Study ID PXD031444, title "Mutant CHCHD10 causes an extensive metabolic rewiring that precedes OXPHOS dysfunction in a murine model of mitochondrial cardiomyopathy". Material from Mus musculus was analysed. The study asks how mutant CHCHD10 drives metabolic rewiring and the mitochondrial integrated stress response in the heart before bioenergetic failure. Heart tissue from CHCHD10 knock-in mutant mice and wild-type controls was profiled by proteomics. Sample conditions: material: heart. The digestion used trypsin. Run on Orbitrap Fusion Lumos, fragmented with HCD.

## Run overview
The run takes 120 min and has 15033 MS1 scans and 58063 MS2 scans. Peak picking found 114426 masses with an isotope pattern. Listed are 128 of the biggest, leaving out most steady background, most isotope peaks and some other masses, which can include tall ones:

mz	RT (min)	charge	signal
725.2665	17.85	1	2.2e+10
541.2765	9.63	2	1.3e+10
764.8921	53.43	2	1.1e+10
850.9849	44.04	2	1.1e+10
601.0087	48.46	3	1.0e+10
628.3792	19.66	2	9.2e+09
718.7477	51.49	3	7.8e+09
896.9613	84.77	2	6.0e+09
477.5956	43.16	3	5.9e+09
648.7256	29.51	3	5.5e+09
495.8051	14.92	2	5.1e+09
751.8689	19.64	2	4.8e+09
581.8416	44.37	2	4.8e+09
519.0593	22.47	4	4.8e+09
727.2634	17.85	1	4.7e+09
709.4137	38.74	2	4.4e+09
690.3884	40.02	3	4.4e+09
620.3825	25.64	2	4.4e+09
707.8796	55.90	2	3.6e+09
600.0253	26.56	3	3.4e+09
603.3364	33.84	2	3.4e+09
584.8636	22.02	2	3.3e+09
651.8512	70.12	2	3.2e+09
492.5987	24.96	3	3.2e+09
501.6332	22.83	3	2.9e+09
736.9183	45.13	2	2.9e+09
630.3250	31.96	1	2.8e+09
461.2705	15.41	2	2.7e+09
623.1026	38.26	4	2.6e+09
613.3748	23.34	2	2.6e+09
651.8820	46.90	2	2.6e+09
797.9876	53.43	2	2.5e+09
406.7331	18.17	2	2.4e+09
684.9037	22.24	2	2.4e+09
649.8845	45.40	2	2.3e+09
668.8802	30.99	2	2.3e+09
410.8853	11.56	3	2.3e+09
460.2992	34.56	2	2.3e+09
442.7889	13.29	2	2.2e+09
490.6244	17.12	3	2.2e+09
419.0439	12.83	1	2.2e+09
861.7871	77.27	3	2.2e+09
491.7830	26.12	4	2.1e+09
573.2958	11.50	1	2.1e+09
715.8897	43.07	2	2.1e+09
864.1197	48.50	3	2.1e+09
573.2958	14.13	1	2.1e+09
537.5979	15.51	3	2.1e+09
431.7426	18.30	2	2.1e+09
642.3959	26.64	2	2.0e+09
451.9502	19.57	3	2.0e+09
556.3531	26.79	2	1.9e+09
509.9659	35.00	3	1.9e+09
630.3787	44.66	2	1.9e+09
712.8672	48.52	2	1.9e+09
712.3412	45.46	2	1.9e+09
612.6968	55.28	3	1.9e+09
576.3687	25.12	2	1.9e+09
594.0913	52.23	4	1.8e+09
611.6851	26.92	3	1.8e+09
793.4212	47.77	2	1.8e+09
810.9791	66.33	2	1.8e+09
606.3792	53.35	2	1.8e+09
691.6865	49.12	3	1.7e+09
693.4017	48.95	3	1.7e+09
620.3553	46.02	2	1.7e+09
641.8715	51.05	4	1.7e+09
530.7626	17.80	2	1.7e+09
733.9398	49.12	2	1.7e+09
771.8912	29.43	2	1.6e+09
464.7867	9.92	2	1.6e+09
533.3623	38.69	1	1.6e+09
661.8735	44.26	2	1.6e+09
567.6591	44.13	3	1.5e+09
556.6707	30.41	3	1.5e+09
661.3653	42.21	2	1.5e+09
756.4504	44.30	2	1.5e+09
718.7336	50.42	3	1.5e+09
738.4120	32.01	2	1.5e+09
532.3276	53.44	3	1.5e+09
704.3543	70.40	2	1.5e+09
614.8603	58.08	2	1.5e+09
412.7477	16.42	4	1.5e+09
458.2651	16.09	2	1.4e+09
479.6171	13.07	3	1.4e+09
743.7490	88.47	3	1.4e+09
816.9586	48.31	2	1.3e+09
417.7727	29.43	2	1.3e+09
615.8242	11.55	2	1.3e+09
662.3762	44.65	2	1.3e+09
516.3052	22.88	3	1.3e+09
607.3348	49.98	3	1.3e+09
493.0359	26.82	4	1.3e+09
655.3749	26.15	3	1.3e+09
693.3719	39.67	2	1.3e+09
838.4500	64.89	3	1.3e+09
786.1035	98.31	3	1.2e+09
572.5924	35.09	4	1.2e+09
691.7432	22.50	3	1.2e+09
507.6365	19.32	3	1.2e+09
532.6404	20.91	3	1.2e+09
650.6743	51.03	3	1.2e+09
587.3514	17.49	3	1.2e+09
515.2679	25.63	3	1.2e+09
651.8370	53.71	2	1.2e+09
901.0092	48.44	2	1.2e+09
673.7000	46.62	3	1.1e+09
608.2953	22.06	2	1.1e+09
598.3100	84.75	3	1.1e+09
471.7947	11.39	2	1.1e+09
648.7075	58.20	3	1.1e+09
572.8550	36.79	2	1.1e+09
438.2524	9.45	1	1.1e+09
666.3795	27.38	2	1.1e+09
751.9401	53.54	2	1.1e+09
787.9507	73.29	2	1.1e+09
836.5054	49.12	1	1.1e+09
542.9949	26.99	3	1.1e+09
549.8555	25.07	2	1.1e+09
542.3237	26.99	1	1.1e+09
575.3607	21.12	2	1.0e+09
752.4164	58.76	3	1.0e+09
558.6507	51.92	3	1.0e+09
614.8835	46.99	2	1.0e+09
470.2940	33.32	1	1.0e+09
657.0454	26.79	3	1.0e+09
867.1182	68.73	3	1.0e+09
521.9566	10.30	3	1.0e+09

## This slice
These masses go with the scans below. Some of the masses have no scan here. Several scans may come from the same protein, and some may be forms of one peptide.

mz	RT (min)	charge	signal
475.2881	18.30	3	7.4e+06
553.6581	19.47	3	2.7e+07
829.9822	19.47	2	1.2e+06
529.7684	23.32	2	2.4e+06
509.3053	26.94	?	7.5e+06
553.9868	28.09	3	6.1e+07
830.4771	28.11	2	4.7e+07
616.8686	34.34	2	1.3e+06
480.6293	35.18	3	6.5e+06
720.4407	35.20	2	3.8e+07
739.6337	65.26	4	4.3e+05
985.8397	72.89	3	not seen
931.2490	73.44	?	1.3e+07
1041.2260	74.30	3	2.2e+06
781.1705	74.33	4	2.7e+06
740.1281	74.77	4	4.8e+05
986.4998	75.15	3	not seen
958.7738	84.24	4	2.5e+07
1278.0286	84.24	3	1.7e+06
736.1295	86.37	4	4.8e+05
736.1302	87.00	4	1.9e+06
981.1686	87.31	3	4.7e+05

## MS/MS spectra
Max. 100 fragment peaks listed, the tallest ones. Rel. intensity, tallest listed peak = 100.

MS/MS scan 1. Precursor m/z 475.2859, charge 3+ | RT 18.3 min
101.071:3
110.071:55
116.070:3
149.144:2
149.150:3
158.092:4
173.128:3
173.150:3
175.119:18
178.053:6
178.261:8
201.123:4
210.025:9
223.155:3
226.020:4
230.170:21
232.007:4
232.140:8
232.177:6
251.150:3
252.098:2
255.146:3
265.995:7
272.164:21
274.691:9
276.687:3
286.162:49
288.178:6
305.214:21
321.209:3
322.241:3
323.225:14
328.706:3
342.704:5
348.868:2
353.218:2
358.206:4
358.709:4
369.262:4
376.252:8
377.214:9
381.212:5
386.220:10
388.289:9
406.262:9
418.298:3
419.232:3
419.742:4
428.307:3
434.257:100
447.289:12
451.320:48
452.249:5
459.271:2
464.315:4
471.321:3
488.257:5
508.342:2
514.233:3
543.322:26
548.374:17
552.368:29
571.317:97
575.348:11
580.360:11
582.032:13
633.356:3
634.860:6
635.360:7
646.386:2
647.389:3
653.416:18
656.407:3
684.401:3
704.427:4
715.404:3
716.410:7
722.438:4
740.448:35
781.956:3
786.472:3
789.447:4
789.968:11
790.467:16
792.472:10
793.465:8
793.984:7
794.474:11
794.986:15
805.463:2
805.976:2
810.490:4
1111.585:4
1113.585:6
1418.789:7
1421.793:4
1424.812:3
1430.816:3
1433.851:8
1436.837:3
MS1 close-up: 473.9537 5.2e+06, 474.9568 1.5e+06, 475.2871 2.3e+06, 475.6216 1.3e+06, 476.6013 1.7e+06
Marked peaks: 451.320 (y1), 552.368 (y2), 276.687 (y2++), 653.416 (y3), 740.448 (y4), 434.257 (b1), 571.317 (b2), 286.162 (b2++), 684.401 (b3), 342.704 (b3++), 386.220 (b4++), 722.438 (y4-H2O), 377.214 (b4-H2O++), 406.262 (a1), 543.322 (a2), 656.407 (a3), 173.128 (int(IS-CO)), 201.123 (int(IS)), 223.155 (int(HI-CO)), 251.150 (int(HI)), 110.071 (immonium H), 305.214 (whole tag)
Candidate: (+304.21)-EHISTTK(+304.21)
Certainty: 99%
From: Titin (Ttn, A2ASS6)

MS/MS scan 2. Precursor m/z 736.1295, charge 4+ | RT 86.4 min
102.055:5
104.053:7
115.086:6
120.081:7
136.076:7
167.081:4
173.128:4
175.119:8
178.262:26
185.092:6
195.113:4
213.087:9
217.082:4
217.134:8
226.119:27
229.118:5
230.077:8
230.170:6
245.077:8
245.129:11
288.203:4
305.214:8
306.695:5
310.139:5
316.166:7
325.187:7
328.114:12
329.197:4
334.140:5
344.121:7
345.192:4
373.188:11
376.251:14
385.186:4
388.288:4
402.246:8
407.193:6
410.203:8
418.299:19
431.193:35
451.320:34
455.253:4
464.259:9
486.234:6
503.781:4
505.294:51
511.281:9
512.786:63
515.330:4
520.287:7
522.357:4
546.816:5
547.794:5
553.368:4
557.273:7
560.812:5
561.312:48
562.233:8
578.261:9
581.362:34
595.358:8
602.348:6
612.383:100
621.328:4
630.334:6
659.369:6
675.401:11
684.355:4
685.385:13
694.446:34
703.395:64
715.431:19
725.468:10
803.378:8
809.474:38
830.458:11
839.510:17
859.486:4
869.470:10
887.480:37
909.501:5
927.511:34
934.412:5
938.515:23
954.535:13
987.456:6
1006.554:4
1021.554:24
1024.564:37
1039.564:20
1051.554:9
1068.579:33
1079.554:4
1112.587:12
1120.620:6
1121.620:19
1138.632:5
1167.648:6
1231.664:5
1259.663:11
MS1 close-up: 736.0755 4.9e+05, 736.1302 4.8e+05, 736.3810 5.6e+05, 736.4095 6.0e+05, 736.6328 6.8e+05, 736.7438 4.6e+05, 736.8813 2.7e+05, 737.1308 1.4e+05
Marked peaks: 451.320 (y1), 715.431 (y3), 830.458 (y4), 927.511 (y5), 464.259 (y5++), 1024.564 (y6), 512.786 (y6++), 1121.620 (y7), 561.312 (y7++), 376.251 (b1), 505.294 (b2), 602.348 (b3), 703.395 (b4), 887.480 (b6), 1112.587 (b8), 1259.663 (b9), 909.501 (y5-H2O), 455.253 (y5-H2O++), 1006.554 (y6-H2O), 503.781 (y6-H2O++), 685.385 (b4-H2O), 869.470 (b6-H2O), 675.401 (a4), 859.486 (a6), 1231.664 (a9), 310.139 (int(PPD)), 316.166 (int(PFA)), 334.140 (int(FAD)), 373.188 (int(PQF)), 407.193 (int(PPPD)), 410.203 (int(PSPQ)), 431.193 (int(PFAD)), 557.273 (int(PSPQF)), 562.233 (int(PFADM)), 102.055 (immonium E), 104.053 (immonium M), 120.081 (immonium F), 136.076 (immonium Y), 305.214 (whole tag)
Candidate: (+304.21)-AEPTPSPQFPFADMPPPDTYK(+304.21)
Certainty: 99%
From: Titin (Ttn, A2ASS6)
Probable co-eluting peptide: (+304.21)-LYIDETVNDNIPLNLR, charge 3, m/z 736.07; its peaks: 175.119 (y1), 288.203 (y2), 402.246 (y3), 515.330 (y4), 581.362 (b2), 612.383 (y5), 694.446 (b3), 725.468 (y6), 809.474 (b4), 839.510 (y7), 938.515 (b5), 954.535 (y8), 1039.564 (b6), 1068.579 (y9), 1138.632 (b7), 1167.648 (y10)

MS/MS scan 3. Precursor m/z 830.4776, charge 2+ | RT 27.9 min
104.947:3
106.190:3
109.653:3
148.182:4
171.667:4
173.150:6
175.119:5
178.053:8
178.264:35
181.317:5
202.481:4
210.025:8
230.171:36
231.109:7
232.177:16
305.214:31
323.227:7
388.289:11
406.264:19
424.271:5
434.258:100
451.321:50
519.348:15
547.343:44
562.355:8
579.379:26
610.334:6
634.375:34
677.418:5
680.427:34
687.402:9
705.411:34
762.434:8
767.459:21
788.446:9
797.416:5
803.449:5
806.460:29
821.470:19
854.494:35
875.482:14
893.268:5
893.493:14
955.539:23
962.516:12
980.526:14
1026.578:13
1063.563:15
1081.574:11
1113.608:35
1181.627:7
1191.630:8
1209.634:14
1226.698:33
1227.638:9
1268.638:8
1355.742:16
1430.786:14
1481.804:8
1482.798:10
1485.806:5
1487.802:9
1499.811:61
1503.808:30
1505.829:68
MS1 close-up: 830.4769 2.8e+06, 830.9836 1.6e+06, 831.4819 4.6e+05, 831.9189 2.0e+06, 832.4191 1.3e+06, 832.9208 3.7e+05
Marked peaks: 451.321 (y1), 579.379 (y2), 680.427 (y3), 767.459 (y4), 854.494 (y5), 955.539 (y6), 1026.578 (y7), 1113.608 (y8), 1226.698 (y9), 434.258 (b1), 547.343 (b2), 634.375 (b3), 705.411 (b4), 806.460 (b5), 893.493 (b6), 980.526 (b7), 1081.574 (b8), 1209.634 (b9), 562.355 (y2-NH3), 687.402 (b4-H2O), 788.446 (b5-H2O), 875.482 (b6-H2O), 962.516 (b7-H2O), 1063.563 (b8-H2O), 1191.630 (b9-H2O), 406.264 (a1), 519.348 (a2), 677.418 (a4), 821.470 (prec-H2O++), 305.214 (whole tag)
Candidate: (+304.21)-ELSATSSTQK(+304.21)
Certainty: 99%
From: Titin (Ttn, A2ASS6)

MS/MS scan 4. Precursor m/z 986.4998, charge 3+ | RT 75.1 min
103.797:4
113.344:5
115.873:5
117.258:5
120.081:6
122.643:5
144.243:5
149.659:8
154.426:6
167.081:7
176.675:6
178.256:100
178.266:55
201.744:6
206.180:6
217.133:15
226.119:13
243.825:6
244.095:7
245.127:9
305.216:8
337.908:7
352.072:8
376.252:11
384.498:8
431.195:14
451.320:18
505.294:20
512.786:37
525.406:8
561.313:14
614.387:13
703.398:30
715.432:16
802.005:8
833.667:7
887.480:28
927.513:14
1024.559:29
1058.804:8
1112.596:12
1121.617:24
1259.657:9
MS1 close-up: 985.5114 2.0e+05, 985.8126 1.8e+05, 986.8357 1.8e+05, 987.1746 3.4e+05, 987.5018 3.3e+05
Compared with scan 2, the neutral mass is about 15.99 Da heavier. The peaks in common include that scan's b9, y1, y3, y5, y6, y6++, y7 and y7++.
Marked peaks: 451.320 (y1), 614.387 (y2), 715.432 (y3), 927.513 (y5), 1024.559 (y6), 512.786 (y6++), 1121.617 (y7), 561.313 (y7++), 376.252 (b1), 505.294 (b2), 703.398 (b4), 887.480 (b6), 1112.596 (b8), 1259.657 (b9), 217.133 (int(FP-CO)), 226.119 (int(PQ)), 245.127 (int(FP)), 431.195 (int(PFAD)), 120.081 (immonium F), 305.216 (whole tag)
Candidate: (+304.21)-AEPTPSPQFPFADM(+15.99)PPPDTYK(+304.21)
Certainty: 99%
From: Titin (Ttn, A2ASS6)

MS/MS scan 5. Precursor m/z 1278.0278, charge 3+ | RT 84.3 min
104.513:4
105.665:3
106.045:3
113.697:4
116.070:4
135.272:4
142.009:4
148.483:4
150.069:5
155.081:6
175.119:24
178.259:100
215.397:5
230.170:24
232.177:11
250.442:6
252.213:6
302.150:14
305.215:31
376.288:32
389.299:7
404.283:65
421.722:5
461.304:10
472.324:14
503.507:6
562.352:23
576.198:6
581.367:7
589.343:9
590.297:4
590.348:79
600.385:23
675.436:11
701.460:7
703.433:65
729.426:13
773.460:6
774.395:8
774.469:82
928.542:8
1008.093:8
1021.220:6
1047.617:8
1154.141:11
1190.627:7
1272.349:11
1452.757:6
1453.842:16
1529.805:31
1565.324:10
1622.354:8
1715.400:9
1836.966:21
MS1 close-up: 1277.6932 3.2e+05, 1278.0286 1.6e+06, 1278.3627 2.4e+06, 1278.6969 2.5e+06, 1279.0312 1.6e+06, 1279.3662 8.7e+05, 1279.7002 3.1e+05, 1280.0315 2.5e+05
Marked peaks: 175.119 (y1), 472.324 (y4), 600.385 (y5), 729.426 (y6), 581.367 (y7++), 1453.842 (y9), 1008.093 (y11++), 1154.141 (y13++), 1452.757 (y18++), 1529.805 (y20++), 1565.324 (y21++), 404.283 (b1), 461.304 (b2), 590.348 (b3), 703.433 (b4), 774.469 (b5), 928.542 (b7), 376.288 (a1), 562.352 (a3), 675.436 (a4), 1272.349 (prec-NH3+++), 155.081 (int(PG)), 302.150 (int(PGF)), 305.215 (whole tag)
Candidate: (+304.21)-VGEIAPGFAYSEYEK(+304.21)EYEK(+304.21)EQALIR
Certainty: 99%
From: Titin (Ttn, A2ASS6)

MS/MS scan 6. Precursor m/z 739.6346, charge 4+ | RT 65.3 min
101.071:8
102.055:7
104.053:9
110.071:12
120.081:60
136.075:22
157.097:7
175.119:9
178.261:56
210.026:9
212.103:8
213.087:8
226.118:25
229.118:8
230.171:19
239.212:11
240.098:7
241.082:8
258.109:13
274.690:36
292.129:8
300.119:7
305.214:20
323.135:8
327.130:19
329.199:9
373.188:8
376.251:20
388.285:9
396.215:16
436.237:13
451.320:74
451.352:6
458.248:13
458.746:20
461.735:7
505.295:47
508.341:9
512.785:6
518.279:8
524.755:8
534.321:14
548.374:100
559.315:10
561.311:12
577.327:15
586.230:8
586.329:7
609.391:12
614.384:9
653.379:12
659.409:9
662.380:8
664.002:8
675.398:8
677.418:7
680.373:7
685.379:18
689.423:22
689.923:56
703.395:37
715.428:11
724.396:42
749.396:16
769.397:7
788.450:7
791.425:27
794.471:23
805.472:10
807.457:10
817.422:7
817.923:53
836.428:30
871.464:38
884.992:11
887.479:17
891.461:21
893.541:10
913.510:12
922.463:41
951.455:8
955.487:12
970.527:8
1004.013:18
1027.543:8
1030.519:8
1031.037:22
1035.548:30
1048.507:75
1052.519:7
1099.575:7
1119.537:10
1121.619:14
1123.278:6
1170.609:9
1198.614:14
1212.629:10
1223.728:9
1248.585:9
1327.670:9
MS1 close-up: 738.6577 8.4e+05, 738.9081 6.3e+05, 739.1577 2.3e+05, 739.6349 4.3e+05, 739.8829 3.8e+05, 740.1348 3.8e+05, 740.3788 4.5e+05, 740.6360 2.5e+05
Marked peaks: 451.320 (y1), 548.374 (y2), 274.690 (y2++), 677.418 (y3), 805.472 (y4), 534.321 (b2), 662.380 (b3), 791.425 (b4), 922.463 (b5), 1035.548 (b6), 1198.614 (b7), 659.409 (y3-H2O), 788.450 (y4-NH3), 1170.609 (a7), 101.071 (immonium Q), 102.055 (immonium E), 104.053 (immonium M), 120.081 (immonium F), 136.075 (immonium Y), 305.214 (whole tag)
Candidate: (+304.21)-TQQEMLYQTQM(+15.99)STFIQEPK(+304.21)
Certainty: 99%
From: Titin (Ttn, A2ASS6)

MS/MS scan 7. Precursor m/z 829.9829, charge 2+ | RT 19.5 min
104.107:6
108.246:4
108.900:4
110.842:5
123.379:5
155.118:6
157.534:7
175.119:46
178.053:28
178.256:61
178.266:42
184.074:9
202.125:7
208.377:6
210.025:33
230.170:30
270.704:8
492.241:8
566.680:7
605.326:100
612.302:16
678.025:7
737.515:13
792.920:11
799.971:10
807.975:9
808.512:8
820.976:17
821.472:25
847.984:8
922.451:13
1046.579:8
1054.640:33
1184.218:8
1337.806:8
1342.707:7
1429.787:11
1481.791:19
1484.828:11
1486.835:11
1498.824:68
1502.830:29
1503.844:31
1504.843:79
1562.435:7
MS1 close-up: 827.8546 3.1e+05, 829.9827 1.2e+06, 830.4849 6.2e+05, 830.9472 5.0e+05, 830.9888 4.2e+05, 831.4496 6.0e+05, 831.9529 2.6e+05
Marked peaks: 175.119 (y1), 492.241 (y4), 605.326 (y5), 922.451 (y8), 737.515 (b1), 1054.640 (b4), 820.976 (prec-H2O++), 821.472 (prec-NH3++)
Candidate: (+304.21)-K(+304.21)TTDISTER
Certainty: 95%
From: Titin (Ttn, A2ASS6)

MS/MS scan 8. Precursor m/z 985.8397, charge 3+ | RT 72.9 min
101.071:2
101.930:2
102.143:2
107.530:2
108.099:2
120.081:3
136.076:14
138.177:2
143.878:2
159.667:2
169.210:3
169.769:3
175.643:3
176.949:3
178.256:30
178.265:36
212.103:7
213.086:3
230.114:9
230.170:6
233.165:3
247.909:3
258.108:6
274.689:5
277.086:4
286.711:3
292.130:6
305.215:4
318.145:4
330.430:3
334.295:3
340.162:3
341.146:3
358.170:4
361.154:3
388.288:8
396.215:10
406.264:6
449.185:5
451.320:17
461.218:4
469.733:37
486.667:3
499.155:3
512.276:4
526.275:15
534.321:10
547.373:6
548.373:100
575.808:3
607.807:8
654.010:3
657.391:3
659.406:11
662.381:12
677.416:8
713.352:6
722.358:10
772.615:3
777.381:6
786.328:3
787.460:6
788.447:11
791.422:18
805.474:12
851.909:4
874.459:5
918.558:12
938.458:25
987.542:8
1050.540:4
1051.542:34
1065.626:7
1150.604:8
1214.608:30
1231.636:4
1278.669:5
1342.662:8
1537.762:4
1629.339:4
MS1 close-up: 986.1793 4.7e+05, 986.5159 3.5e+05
The same neutral mass as scan 6, in a different charge state, but 8 min later. A modification may sit on another residue here, which would move the fragments between the two sites. Shared peaks include that scan's b2, b3, b4, y1, y2, y2++, y3 and y4.
Marked peaks: 451.320 (y1), 548.373 (y2), 274.689 (y2++), 677.416 (y3), 805.474 (y4), 918.558 (y5), 1065.626 (y6), 406.264 (b1), 534.321 (b2), 662.381 (b3), 791.422 (b4), 938.458 (b5), 1051.542 (b6), 1214.608 (b7), 1342.662 (b8), 659.406 (y3-H2O), 787.460 (y4-H2O), 788.447 (y4-NH3), 874.459 (b5-CH4SO), 987.542 (b6-CH4SO), 1150.604 (b7-CH4SO), 1278.669 (b8-CH4SO), 212.103 (int(QT-H2O)), 230.114 (int(QT)), 258.108 (int(QE)), 277.086 (int(EM(+15.99))), 292.130 (int(YQ)), 340.162 (int(QTQ-H2O)), 358.170 (int(QTQ)), 361.154 (int(TQM)), 101.071 (immonium Q), 120.081 (immonium F), 136.076 (immonium Y), 305.215 (whole tag)
Candidate: (+304.21)-TQQEM(+15.99)LYQTQMSTFIQEPK(+304.21)
Certainty: 99%
From: Titin (Ttn, A2ASS6)

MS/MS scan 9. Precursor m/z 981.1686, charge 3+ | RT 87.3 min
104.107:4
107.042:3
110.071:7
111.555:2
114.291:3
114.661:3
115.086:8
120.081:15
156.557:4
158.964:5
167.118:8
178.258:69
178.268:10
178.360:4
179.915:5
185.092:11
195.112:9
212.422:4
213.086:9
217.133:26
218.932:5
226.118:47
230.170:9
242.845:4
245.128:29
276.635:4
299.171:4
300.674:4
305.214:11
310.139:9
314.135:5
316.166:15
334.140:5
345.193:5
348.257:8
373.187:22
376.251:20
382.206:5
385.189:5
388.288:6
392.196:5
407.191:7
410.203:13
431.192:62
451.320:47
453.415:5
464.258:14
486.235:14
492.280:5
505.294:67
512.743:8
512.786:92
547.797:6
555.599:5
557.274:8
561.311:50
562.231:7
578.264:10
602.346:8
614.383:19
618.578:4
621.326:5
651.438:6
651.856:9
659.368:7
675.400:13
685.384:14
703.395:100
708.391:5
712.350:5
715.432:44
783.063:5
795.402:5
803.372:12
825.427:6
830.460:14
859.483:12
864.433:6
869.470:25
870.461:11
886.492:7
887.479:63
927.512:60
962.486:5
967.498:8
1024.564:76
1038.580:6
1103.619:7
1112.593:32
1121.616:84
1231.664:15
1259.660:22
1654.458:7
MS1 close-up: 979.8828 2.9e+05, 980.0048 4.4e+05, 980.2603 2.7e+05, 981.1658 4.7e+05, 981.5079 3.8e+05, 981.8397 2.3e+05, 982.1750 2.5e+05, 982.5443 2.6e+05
The same neutral mass as scan 2, at another charge. The peaks in common include that scan's y3, y4, y5, y5++, y6, y6++, y7 and y7++.
Marked peaks: 451.320 (y1), 614.383 (y2), 715.432 (y3), 830.460 (y4), 927.512 (y5), 464.258 (y5++), 1024.564 (y6), 512.786 (y6++), 1121.616 (y7), 561.311 (y7++), 376.251 (b1), 505.294 (b2), 602.346 (b3), 703.395 (b4), 887.479 (b6), 1112.593 (b8), 1259.660 (b9), 685.384 (b4-H2O), 869.470 (b6-H2O), 348.257 (a1), 675.400 (a4), 859.483 (a6), 1231.664 (a9), 167.118 (int(PP-CO)), 185.092 (int(PS)), 195.112 (int(PP)), 213.086 (int(PD)), 217.133 (int(FP-CO)), 226.118 (int(PQ)), 245.128 (int(FP)), 310.139 (int(PPD)), 314.135 (int(PDT)), 316.166 (int(PFA)), 334.140 (int(FAD)), 373.187 (int(PQF)), 392.196 (int(FPF)), 407.191 (int(PPPD)), 410.203 (int(PSPQ)), 431.192 (int(PFAD)), 557.274 (int(PSPQF)), 562.231 (int(PFADM)), 120.081 (immonium F), 305.214 (whole tag)
Candidate: (+304.21)-AEPTPSPQFPFADMPPPDTYK(+304.21)
Certainty: 99%
From: Titin (Ttn, A2ASS6)

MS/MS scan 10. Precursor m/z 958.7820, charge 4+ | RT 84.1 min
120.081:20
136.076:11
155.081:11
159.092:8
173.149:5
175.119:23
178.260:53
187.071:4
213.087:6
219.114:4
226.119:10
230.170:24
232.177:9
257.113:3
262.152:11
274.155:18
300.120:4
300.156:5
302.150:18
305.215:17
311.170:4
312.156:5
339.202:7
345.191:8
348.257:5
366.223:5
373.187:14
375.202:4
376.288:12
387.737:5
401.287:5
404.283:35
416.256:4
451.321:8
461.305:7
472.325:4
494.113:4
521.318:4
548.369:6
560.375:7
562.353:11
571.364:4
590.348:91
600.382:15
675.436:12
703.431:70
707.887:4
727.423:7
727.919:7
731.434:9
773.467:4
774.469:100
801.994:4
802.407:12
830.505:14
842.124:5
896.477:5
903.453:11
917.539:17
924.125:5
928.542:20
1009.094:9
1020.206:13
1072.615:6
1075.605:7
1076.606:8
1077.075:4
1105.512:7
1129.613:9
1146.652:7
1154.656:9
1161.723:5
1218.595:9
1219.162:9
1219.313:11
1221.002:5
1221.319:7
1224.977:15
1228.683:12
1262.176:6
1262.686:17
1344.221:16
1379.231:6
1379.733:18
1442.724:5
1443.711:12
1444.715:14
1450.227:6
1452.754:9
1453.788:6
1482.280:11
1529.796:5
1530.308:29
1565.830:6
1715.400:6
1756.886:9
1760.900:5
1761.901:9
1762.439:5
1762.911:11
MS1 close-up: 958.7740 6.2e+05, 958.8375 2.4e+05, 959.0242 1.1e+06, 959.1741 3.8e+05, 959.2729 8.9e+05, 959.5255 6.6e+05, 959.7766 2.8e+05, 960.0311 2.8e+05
The same neutral mass as scan 5, in a different charge state and at about the same time. Shared peaks include that scan's b3, b4, b5, b7, y1, y4, y5 and y20++.
Marked peaks: 175.119 (y1), 401.287 (y3), 472.325 (y4), 600.382 (y5), 1161.723 (y7), 727.423 (y9++), 1072.615 (y12++), 1262.176 (y15++), 1379.231 (y17++), 1529.796 (y20++), 1020.206 (y20+++), 404.283 (b1), 461.305 (b2), 590.348 (b3), 703.431 (b4), 774.469 (b5), 928.542 (b7), 1075.605 (b8), 1146.652 (b9), 376.288 (a1), 562.353 (a3), 675.436 (a4), 155.081 (int(PG)), 187.071 (int(GE)), 219.114 (int(FA)), 226.119 (int(APG)), 300.156 (int(GEI)), 302.150 (int(PGF)), 339.202 (int(IAPG)), 373.187 (int(APGF)), 120.081 (immonium F), 136.076 (immonium Y), 305.215 (whole tag), 727.919 (y9++ isotope), 1076.606 (b8 isotope), 1262.686 (y15++ isotope)
Candidate: (+304.21)-VGEIAPGFAYSEYEK(+304.21)EYEK(+304.21)EQALIR
Certainty: 90%
From: Titin (Ttn, A2ASS6)

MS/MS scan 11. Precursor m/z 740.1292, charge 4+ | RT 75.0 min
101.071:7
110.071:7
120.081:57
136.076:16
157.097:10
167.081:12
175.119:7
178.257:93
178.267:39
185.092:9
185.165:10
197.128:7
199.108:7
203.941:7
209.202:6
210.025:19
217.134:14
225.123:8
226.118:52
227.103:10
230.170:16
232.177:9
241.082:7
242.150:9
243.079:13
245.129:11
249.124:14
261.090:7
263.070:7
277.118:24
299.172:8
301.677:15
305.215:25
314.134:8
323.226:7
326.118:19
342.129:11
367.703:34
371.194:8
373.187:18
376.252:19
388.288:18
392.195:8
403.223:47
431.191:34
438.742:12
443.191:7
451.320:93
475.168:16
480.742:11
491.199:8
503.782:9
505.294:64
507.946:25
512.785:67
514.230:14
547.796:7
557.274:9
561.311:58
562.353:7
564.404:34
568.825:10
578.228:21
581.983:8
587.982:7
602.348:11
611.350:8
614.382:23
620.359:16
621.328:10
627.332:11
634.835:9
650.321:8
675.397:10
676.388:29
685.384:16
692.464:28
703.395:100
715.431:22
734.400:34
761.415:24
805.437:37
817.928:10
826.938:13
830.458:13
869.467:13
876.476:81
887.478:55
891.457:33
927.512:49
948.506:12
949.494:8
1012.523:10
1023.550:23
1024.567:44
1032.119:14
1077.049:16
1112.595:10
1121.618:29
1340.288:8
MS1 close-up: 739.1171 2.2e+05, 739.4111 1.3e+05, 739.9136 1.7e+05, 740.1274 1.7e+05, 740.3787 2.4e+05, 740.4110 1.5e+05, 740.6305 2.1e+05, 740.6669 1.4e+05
The same neutral mass as scan 4, at another charge and at about the same time. Shared peaks include scan 4's y1, y2, y3, y5, y6, y6++, y7 and y7++.
Marked peaks: 451.320 (y1), 614.382 (y2), 715.431 (y3), 830.458 (y4), 927.512 (y5), 1024.567 (y6), 512.785 (y6++), 1121.618 (y7), 561.311 (y7++), 634.835 (y8++), 376.252 (b1), 505.294 (b2), 602.348 (b3), 703.395 (b4), 887.478 (b6), 1112.595 (b8), 503.782 (y6-H2O++), 685.384 (b4-H2O), 869.467 (b6-H2O), 675.397 (a4), 314.134 (int(PDT)), 373.187 (int(PQF)), 392.195 (int(FPF)), 431.191 (int(PFAD)), 557.274 (int(PSPQF)), 578.228 (int(PFADM(+15.99))), 101.071 (immonium Q), 120.081 (immonium F), 136.076 (immonium Y), 305.215 (whole tag)
Candidate: (+304.21)-AEPTPSPQFPFADM(+15.99)PPPDTYK(+304.21)
Certainty: 99%
From: Titin (Ttn, A2ASS6)

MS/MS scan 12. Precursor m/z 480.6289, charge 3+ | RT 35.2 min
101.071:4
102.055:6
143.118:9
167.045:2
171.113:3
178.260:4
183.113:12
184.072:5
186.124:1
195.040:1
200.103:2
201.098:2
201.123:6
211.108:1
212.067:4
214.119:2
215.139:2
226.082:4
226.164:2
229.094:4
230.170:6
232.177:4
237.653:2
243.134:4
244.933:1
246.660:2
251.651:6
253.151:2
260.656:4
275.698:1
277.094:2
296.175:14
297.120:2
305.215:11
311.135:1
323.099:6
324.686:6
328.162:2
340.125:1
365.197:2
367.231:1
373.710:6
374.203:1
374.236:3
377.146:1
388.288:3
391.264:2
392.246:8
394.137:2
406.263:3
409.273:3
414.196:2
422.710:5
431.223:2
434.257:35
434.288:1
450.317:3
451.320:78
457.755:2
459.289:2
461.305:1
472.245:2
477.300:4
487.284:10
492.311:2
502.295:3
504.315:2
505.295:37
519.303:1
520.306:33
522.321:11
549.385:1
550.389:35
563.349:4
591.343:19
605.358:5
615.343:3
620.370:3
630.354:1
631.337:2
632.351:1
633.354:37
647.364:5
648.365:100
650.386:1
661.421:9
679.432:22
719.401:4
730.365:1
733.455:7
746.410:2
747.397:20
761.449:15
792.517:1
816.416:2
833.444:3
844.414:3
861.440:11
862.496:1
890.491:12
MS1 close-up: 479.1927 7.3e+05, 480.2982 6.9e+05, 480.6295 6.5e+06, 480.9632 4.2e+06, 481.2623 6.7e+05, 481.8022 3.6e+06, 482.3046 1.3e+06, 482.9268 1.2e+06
Marked peaks: 451.320 (y1), 226.164 (y1++), 550.389 (y2), 275.698 (y2++), 679.432 (y3), 792.517 (y4), 392.246 (b1), 520.306 (b2), 591.343 (b3), 648.365 (b4), 761.449 (b5), 890.491 (b6), 661.421 (y3-H2O), 502.295 (b2-H2O), 630.354 (b4-H2O), 631.337 (b4-NH3), 492.311 (a2), 563.349 (a3), 620.370 (a4), 733.455 (a5), 862.496 (a6), 143.118 (int(GI-CO)), 171.113 (int(GI)), 200.103 (int(QA)), 215.139 (int(IE-CO)), 243.134 (int(IE)), 101.071 (immonium Q), 102.055 (immonium E), 305.215 (whole tag)
Candidate: (+304.21)-SQAGIEVK(+304.21)
Certainty: 99%
From: Titin (Ttn, A2ASS6)

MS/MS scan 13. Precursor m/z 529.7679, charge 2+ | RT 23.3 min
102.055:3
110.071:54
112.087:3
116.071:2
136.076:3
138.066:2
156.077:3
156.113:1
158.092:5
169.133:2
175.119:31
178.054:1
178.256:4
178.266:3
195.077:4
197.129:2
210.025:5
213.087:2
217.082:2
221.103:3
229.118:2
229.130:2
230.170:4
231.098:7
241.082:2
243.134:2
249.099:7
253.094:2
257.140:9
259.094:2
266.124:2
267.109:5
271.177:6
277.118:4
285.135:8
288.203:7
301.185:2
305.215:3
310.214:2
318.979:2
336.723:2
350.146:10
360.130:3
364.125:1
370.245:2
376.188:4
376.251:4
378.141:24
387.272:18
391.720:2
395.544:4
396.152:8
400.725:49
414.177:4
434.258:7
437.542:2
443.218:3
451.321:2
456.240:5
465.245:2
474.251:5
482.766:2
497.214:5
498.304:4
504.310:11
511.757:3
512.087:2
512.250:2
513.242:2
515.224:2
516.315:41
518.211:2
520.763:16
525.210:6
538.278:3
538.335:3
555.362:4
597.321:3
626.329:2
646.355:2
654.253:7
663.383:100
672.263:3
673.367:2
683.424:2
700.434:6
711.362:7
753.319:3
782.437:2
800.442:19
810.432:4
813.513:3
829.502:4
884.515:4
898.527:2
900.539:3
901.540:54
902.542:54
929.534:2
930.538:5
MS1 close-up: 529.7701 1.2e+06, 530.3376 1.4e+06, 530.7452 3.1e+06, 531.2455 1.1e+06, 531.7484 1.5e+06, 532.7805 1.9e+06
Marked peaks: 175.119 (y1), 288.203 (y2), 387.272 (y3), 516.315 (y4), 663.383 (y5), 800.442 (y6), 400.725 (y6++), 465.245 (y7++), 259.094 (b2), 396.152 (b3), 672.263 (b5), 158.092 (y1-NH3), 271.177 (y2-NH3), 370.245 (y3-NH3), 498.304 (y4-H2O), 646.355 (y5-NH3), 782.437 (y6-H2O), 391.720 (y6-H2O++), 456.240 (y7-H2O++), 241.082 (b2-H2O), 378.141 (b3-H2O), 525.210 (b4-H2O), 654.253 (b5-H2O), 753.319 (b6-H2O), 102.055 (a1), 231.098 (a2), 520.763 (prec-H2O++), 229.118 (int(EV)), 249.099 (int(EH-H2O)), 257.140 (int(HF-CO)), 267.109 (int(EH)), 277.118 (int(FE)), 285.135 (int(HF)), 376.188 (int(FEV)), 414.177 (int(EHF)), 513.242 (int(HFEV)), 110.071 (immonium H), 112.087 (immonium R-NH3)
Candidate: EEHFEVLR
Certainty: 99%
From: Titin (Ttn, A2ASS6)

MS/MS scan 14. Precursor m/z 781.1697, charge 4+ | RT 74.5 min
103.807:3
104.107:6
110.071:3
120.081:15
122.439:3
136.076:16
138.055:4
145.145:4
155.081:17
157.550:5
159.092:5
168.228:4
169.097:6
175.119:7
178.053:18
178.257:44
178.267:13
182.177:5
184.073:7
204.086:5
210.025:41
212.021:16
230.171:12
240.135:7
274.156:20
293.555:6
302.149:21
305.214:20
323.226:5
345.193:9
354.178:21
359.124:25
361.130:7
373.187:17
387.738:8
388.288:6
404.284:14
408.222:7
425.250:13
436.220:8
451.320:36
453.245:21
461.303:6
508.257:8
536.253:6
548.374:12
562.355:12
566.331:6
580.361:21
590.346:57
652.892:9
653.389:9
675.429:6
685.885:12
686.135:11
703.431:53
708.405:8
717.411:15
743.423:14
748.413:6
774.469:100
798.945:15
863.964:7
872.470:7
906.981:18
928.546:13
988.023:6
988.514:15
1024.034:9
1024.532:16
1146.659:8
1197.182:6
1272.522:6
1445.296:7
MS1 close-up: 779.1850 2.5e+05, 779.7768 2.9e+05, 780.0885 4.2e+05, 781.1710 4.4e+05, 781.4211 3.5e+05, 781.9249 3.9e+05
Against scan 5, this peptide measures about 710.41 Da lighter. The peaks in common include that scan's b1, b2, b3, b4, b5 and b7. Shifted by that mass, divided by the ion's charge: scan 5's y9 to 743.423 (y3 here), y11++ to 652.892 (y5++ here), y13++ to 798.945 (y7++ here).
Marked peaks: 451.320 (y1), 580.361 (y2), 743.423 (y3), 872.470 (y4), 652.892 (y5++), 717.411 (y6++), 798.945 (y7++), 906.981 (y9++), 988.514 (y10++), 1024.034 (y11++), 404.284 (b1), 461.303 (b2), 590.346 (b3), 703.431 (b4), 774.469 (b5), 928.546 (b7), 1146.659 (b9), 708.405 (y6-H2O++), 562.355 (a3), 155.081 (int(PG)), 169.097 (int(AP)), 302.149 (int(PGF)), 373.187 (int(APGF)), 536.253 (int(PGFAY)), 120.081 (immonium F), 136.076 (immonium Y), 305.214 (whole tag), 653.389 (y5++ isotope), 1024.532 (y11++ isotope)
Candidate: (+304.21)-VGEIAPGFAYSEYEK(+304.21)EYEK(+304.21)
Certainty: 99%
From: Titin (Ttn, A2ASS6)

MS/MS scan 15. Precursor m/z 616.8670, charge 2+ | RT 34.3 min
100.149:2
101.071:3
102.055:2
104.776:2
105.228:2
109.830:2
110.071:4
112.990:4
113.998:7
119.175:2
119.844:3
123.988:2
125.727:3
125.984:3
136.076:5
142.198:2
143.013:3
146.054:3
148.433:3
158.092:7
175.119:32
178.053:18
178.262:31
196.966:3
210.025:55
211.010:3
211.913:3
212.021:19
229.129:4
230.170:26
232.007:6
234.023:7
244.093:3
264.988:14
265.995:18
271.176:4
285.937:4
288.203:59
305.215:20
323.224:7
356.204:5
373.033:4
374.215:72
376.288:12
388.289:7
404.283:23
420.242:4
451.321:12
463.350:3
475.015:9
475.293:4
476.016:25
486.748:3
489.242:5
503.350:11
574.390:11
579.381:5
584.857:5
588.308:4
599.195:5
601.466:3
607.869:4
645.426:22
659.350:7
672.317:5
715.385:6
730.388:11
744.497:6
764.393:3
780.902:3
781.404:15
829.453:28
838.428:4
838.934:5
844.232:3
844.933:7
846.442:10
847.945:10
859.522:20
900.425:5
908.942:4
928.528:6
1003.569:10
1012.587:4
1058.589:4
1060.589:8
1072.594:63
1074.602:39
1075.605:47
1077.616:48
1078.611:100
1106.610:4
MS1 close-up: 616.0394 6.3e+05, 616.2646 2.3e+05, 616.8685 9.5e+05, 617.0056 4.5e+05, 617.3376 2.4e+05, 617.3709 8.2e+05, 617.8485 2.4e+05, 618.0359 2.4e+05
Marked peaks: 175.119 (y1), 374.215 (y3), 489.242 (y4), 588.308 (y5), 659.350 (y6), 730.388 (y7), 829.453 (y8), 404.283 (b1), 503.350 (b2), 574.390 (b3), 645.426 (b4), 744.497 (b5), 859.522 (b6), 158.092 (y1-NH3), 229.129 (y2-NH3), 356.204 (y3-H2O), 376.288 (a1), 607.869 (prec-H2O++), 101.071 (immonium Q), 305.215 (whole tag)
Candidate: (+304.21)-VVAAVDQAR
Certainty: 99%
From: Titin (Ttn, A2ASS6)

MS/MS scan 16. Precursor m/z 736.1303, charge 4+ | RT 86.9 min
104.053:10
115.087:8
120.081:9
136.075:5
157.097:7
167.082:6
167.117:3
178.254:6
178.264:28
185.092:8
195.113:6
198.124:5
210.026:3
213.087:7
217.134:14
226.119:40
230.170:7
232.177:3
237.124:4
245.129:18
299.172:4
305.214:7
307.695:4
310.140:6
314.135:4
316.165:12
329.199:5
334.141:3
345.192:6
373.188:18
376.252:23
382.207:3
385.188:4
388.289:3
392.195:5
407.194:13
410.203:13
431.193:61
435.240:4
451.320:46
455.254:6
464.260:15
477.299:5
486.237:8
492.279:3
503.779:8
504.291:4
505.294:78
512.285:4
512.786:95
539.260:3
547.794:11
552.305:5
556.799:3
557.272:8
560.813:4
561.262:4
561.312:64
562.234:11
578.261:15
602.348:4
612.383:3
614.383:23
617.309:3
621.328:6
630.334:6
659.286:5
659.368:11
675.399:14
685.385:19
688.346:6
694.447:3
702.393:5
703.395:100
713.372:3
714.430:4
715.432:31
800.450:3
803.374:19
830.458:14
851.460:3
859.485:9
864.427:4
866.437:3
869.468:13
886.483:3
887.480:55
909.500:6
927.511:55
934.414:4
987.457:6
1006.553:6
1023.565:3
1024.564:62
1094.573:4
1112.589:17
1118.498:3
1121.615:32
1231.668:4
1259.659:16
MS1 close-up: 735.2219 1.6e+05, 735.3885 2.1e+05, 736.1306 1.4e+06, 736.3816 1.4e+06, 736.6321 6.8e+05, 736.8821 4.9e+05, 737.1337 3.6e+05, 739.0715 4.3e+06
Same precursor as scan 2. Shared peaks include that scan's y3, y4, y5, y5++, y6, y6++, y7 and y7++.
Marked peaks: 451.320 (y1), 614.383 (y2), 307.695 (y2++), 715.432 (y3), 830.458 (y4), 927.511 (y5), 464.260 (y5++), 1024.564 (y6), 512.786 (y6++), 1121.615 (y7), 561.312 (y7++), 376.252 (b1), 505.294 (b2), 602.348 (b3), 703.395 (b4), 800.450 (b5), 887.480 (b6), 1112.589 (b8), 1259.659 (b9), 909.500 (y5-H2O), 455.254 (y5-H2O++), 1006.553 (y6-H2O), 503.779 (y6-H2O++), 552.305 (y7-H2O++), 685.385 (b4-H2O), 869.468 (b6-H2O), 1094.573 (b8-H2O), 477.299 (a2), 675.399 (a4), 859.485 (a6), 1231.668 (a9), 157.097 (int(PS-CO)), 167.082 (int(PS-H2O)), 167.117 (int(PP-CO)), 185.092 (int(PS)), 195.113 (int(PP)), 198.124 (int(PQ-CO)), 213.087 (int(PD)), 217.134 (int(FP-CO)), 226.119 (int(PQ)), 245.129 (int(FP)), 310.140 (int(PPD)), 314.135 (int(PDT)), 316.165 (int(PFA)), 334.141 (int(FAD)), 373.188 (int(PQF)), 392.195 (int(FPF)), 407.194 (int(PPPD)), 410.203 (int(PSPQ)), 431.193 (int(PFAD)), 557.272 (int(PSPQF)), 562.234 (int(PFADM)), 617.309 (int(PQFPF)), 659.286 (int(PFADMP)), 688.346 (int(PQFPFA)), 104.053 (immonium M), 120.081 (immonium F), 136.075 (immonium Y), 305.214 (whole tag)
Candidate: (+304.21)-AEPTPSPQFPFADMPPPDTYK(+304.21)
Certainty: 99%
From: Titin (Ttn, A2ASS6)

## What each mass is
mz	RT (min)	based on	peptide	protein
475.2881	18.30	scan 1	(+304.21)-EHISTTK(+304.21)	Ttn
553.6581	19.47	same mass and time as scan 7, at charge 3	(+304.21)-K(+304.21)TTDISTER	Ttn
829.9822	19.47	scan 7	(+304.21)-K(+304.21)TTDISTER	Ttn
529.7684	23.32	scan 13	EEHFEVLR	Ttn
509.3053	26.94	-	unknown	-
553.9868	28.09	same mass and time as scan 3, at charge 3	(+304.21)-ELSATSSTQK(+304.21)	Ttn
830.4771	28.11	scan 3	(+304.21)-ELSATSSTQK(+304.21)	Ttn
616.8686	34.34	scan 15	(+304.21)-VVAAVDQAR	Ttn
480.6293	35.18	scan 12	(+304.21)-SQAGIEVK(+304.21)	Ttn
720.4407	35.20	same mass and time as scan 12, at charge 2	(+304.21)-SQAGIEVK(+304.21)	Ttn
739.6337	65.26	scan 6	(+304.21)-TQQEMLYQTQM(+15.99)STFIQEPK(+304.21)	Ttn
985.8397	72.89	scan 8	(+304.21)-TQQEM(+15.99)LYQTQMSTFIQEPK(+304.21)	Ttn
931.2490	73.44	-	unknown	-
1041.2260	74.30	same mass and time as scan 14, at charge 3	(+304.21)-VGEIAPGFAYSEYEK(+304.21)EYEK(+304.21)	Ttn
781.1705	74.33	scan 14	(+304.21)-VGEIAPGFAYSEYEK(+304.21)EYEK(+304.21)	Ttn
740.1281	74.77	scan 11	(+304.21)-AEPTPSPQFPFADM(+15.99)PPPDTYK(+304.21)	Ttn
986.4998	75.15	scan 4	(+304.21)-AEPTPSPQFPFADM(+15.99)PPPDTYK(+304.21)	Ttn
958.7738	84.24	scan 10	(+304.21)-VGEIAPGFAYSEYEK(+304.21)EYEK(+304.21)EQALIR	Ttn
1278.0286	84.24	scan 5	(+304.21)-VGEIAPGFAYSEYEK(+304.21)EYEK(+304.21)EQALIR	Ttn
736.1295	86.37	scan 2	(+304.21)-AEPTPSPQFPFADMPPPDTYK(+304.21)	Ttn
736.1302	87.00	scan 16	(+304.21)-AEPTPSPQFPFADMPPPDTYK(+304.21)	Ttn
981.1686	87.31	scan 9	(+304.21)-AEPTPSPQFPFADMPPPDTYK(+304.21)	Ttn

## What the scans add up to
- Scans 1, 2, 3, 4, 5, 6, 7, 8, 9, 10, 11, 12, 13, 14, 15 and 16: 10 peptides of Titin (Ttn, A2ASS6). These scans cover residues 706-714, 740-746, 794-802, 846-855, 874-902, 916-923 and 1185-1228 of its 35213 residues.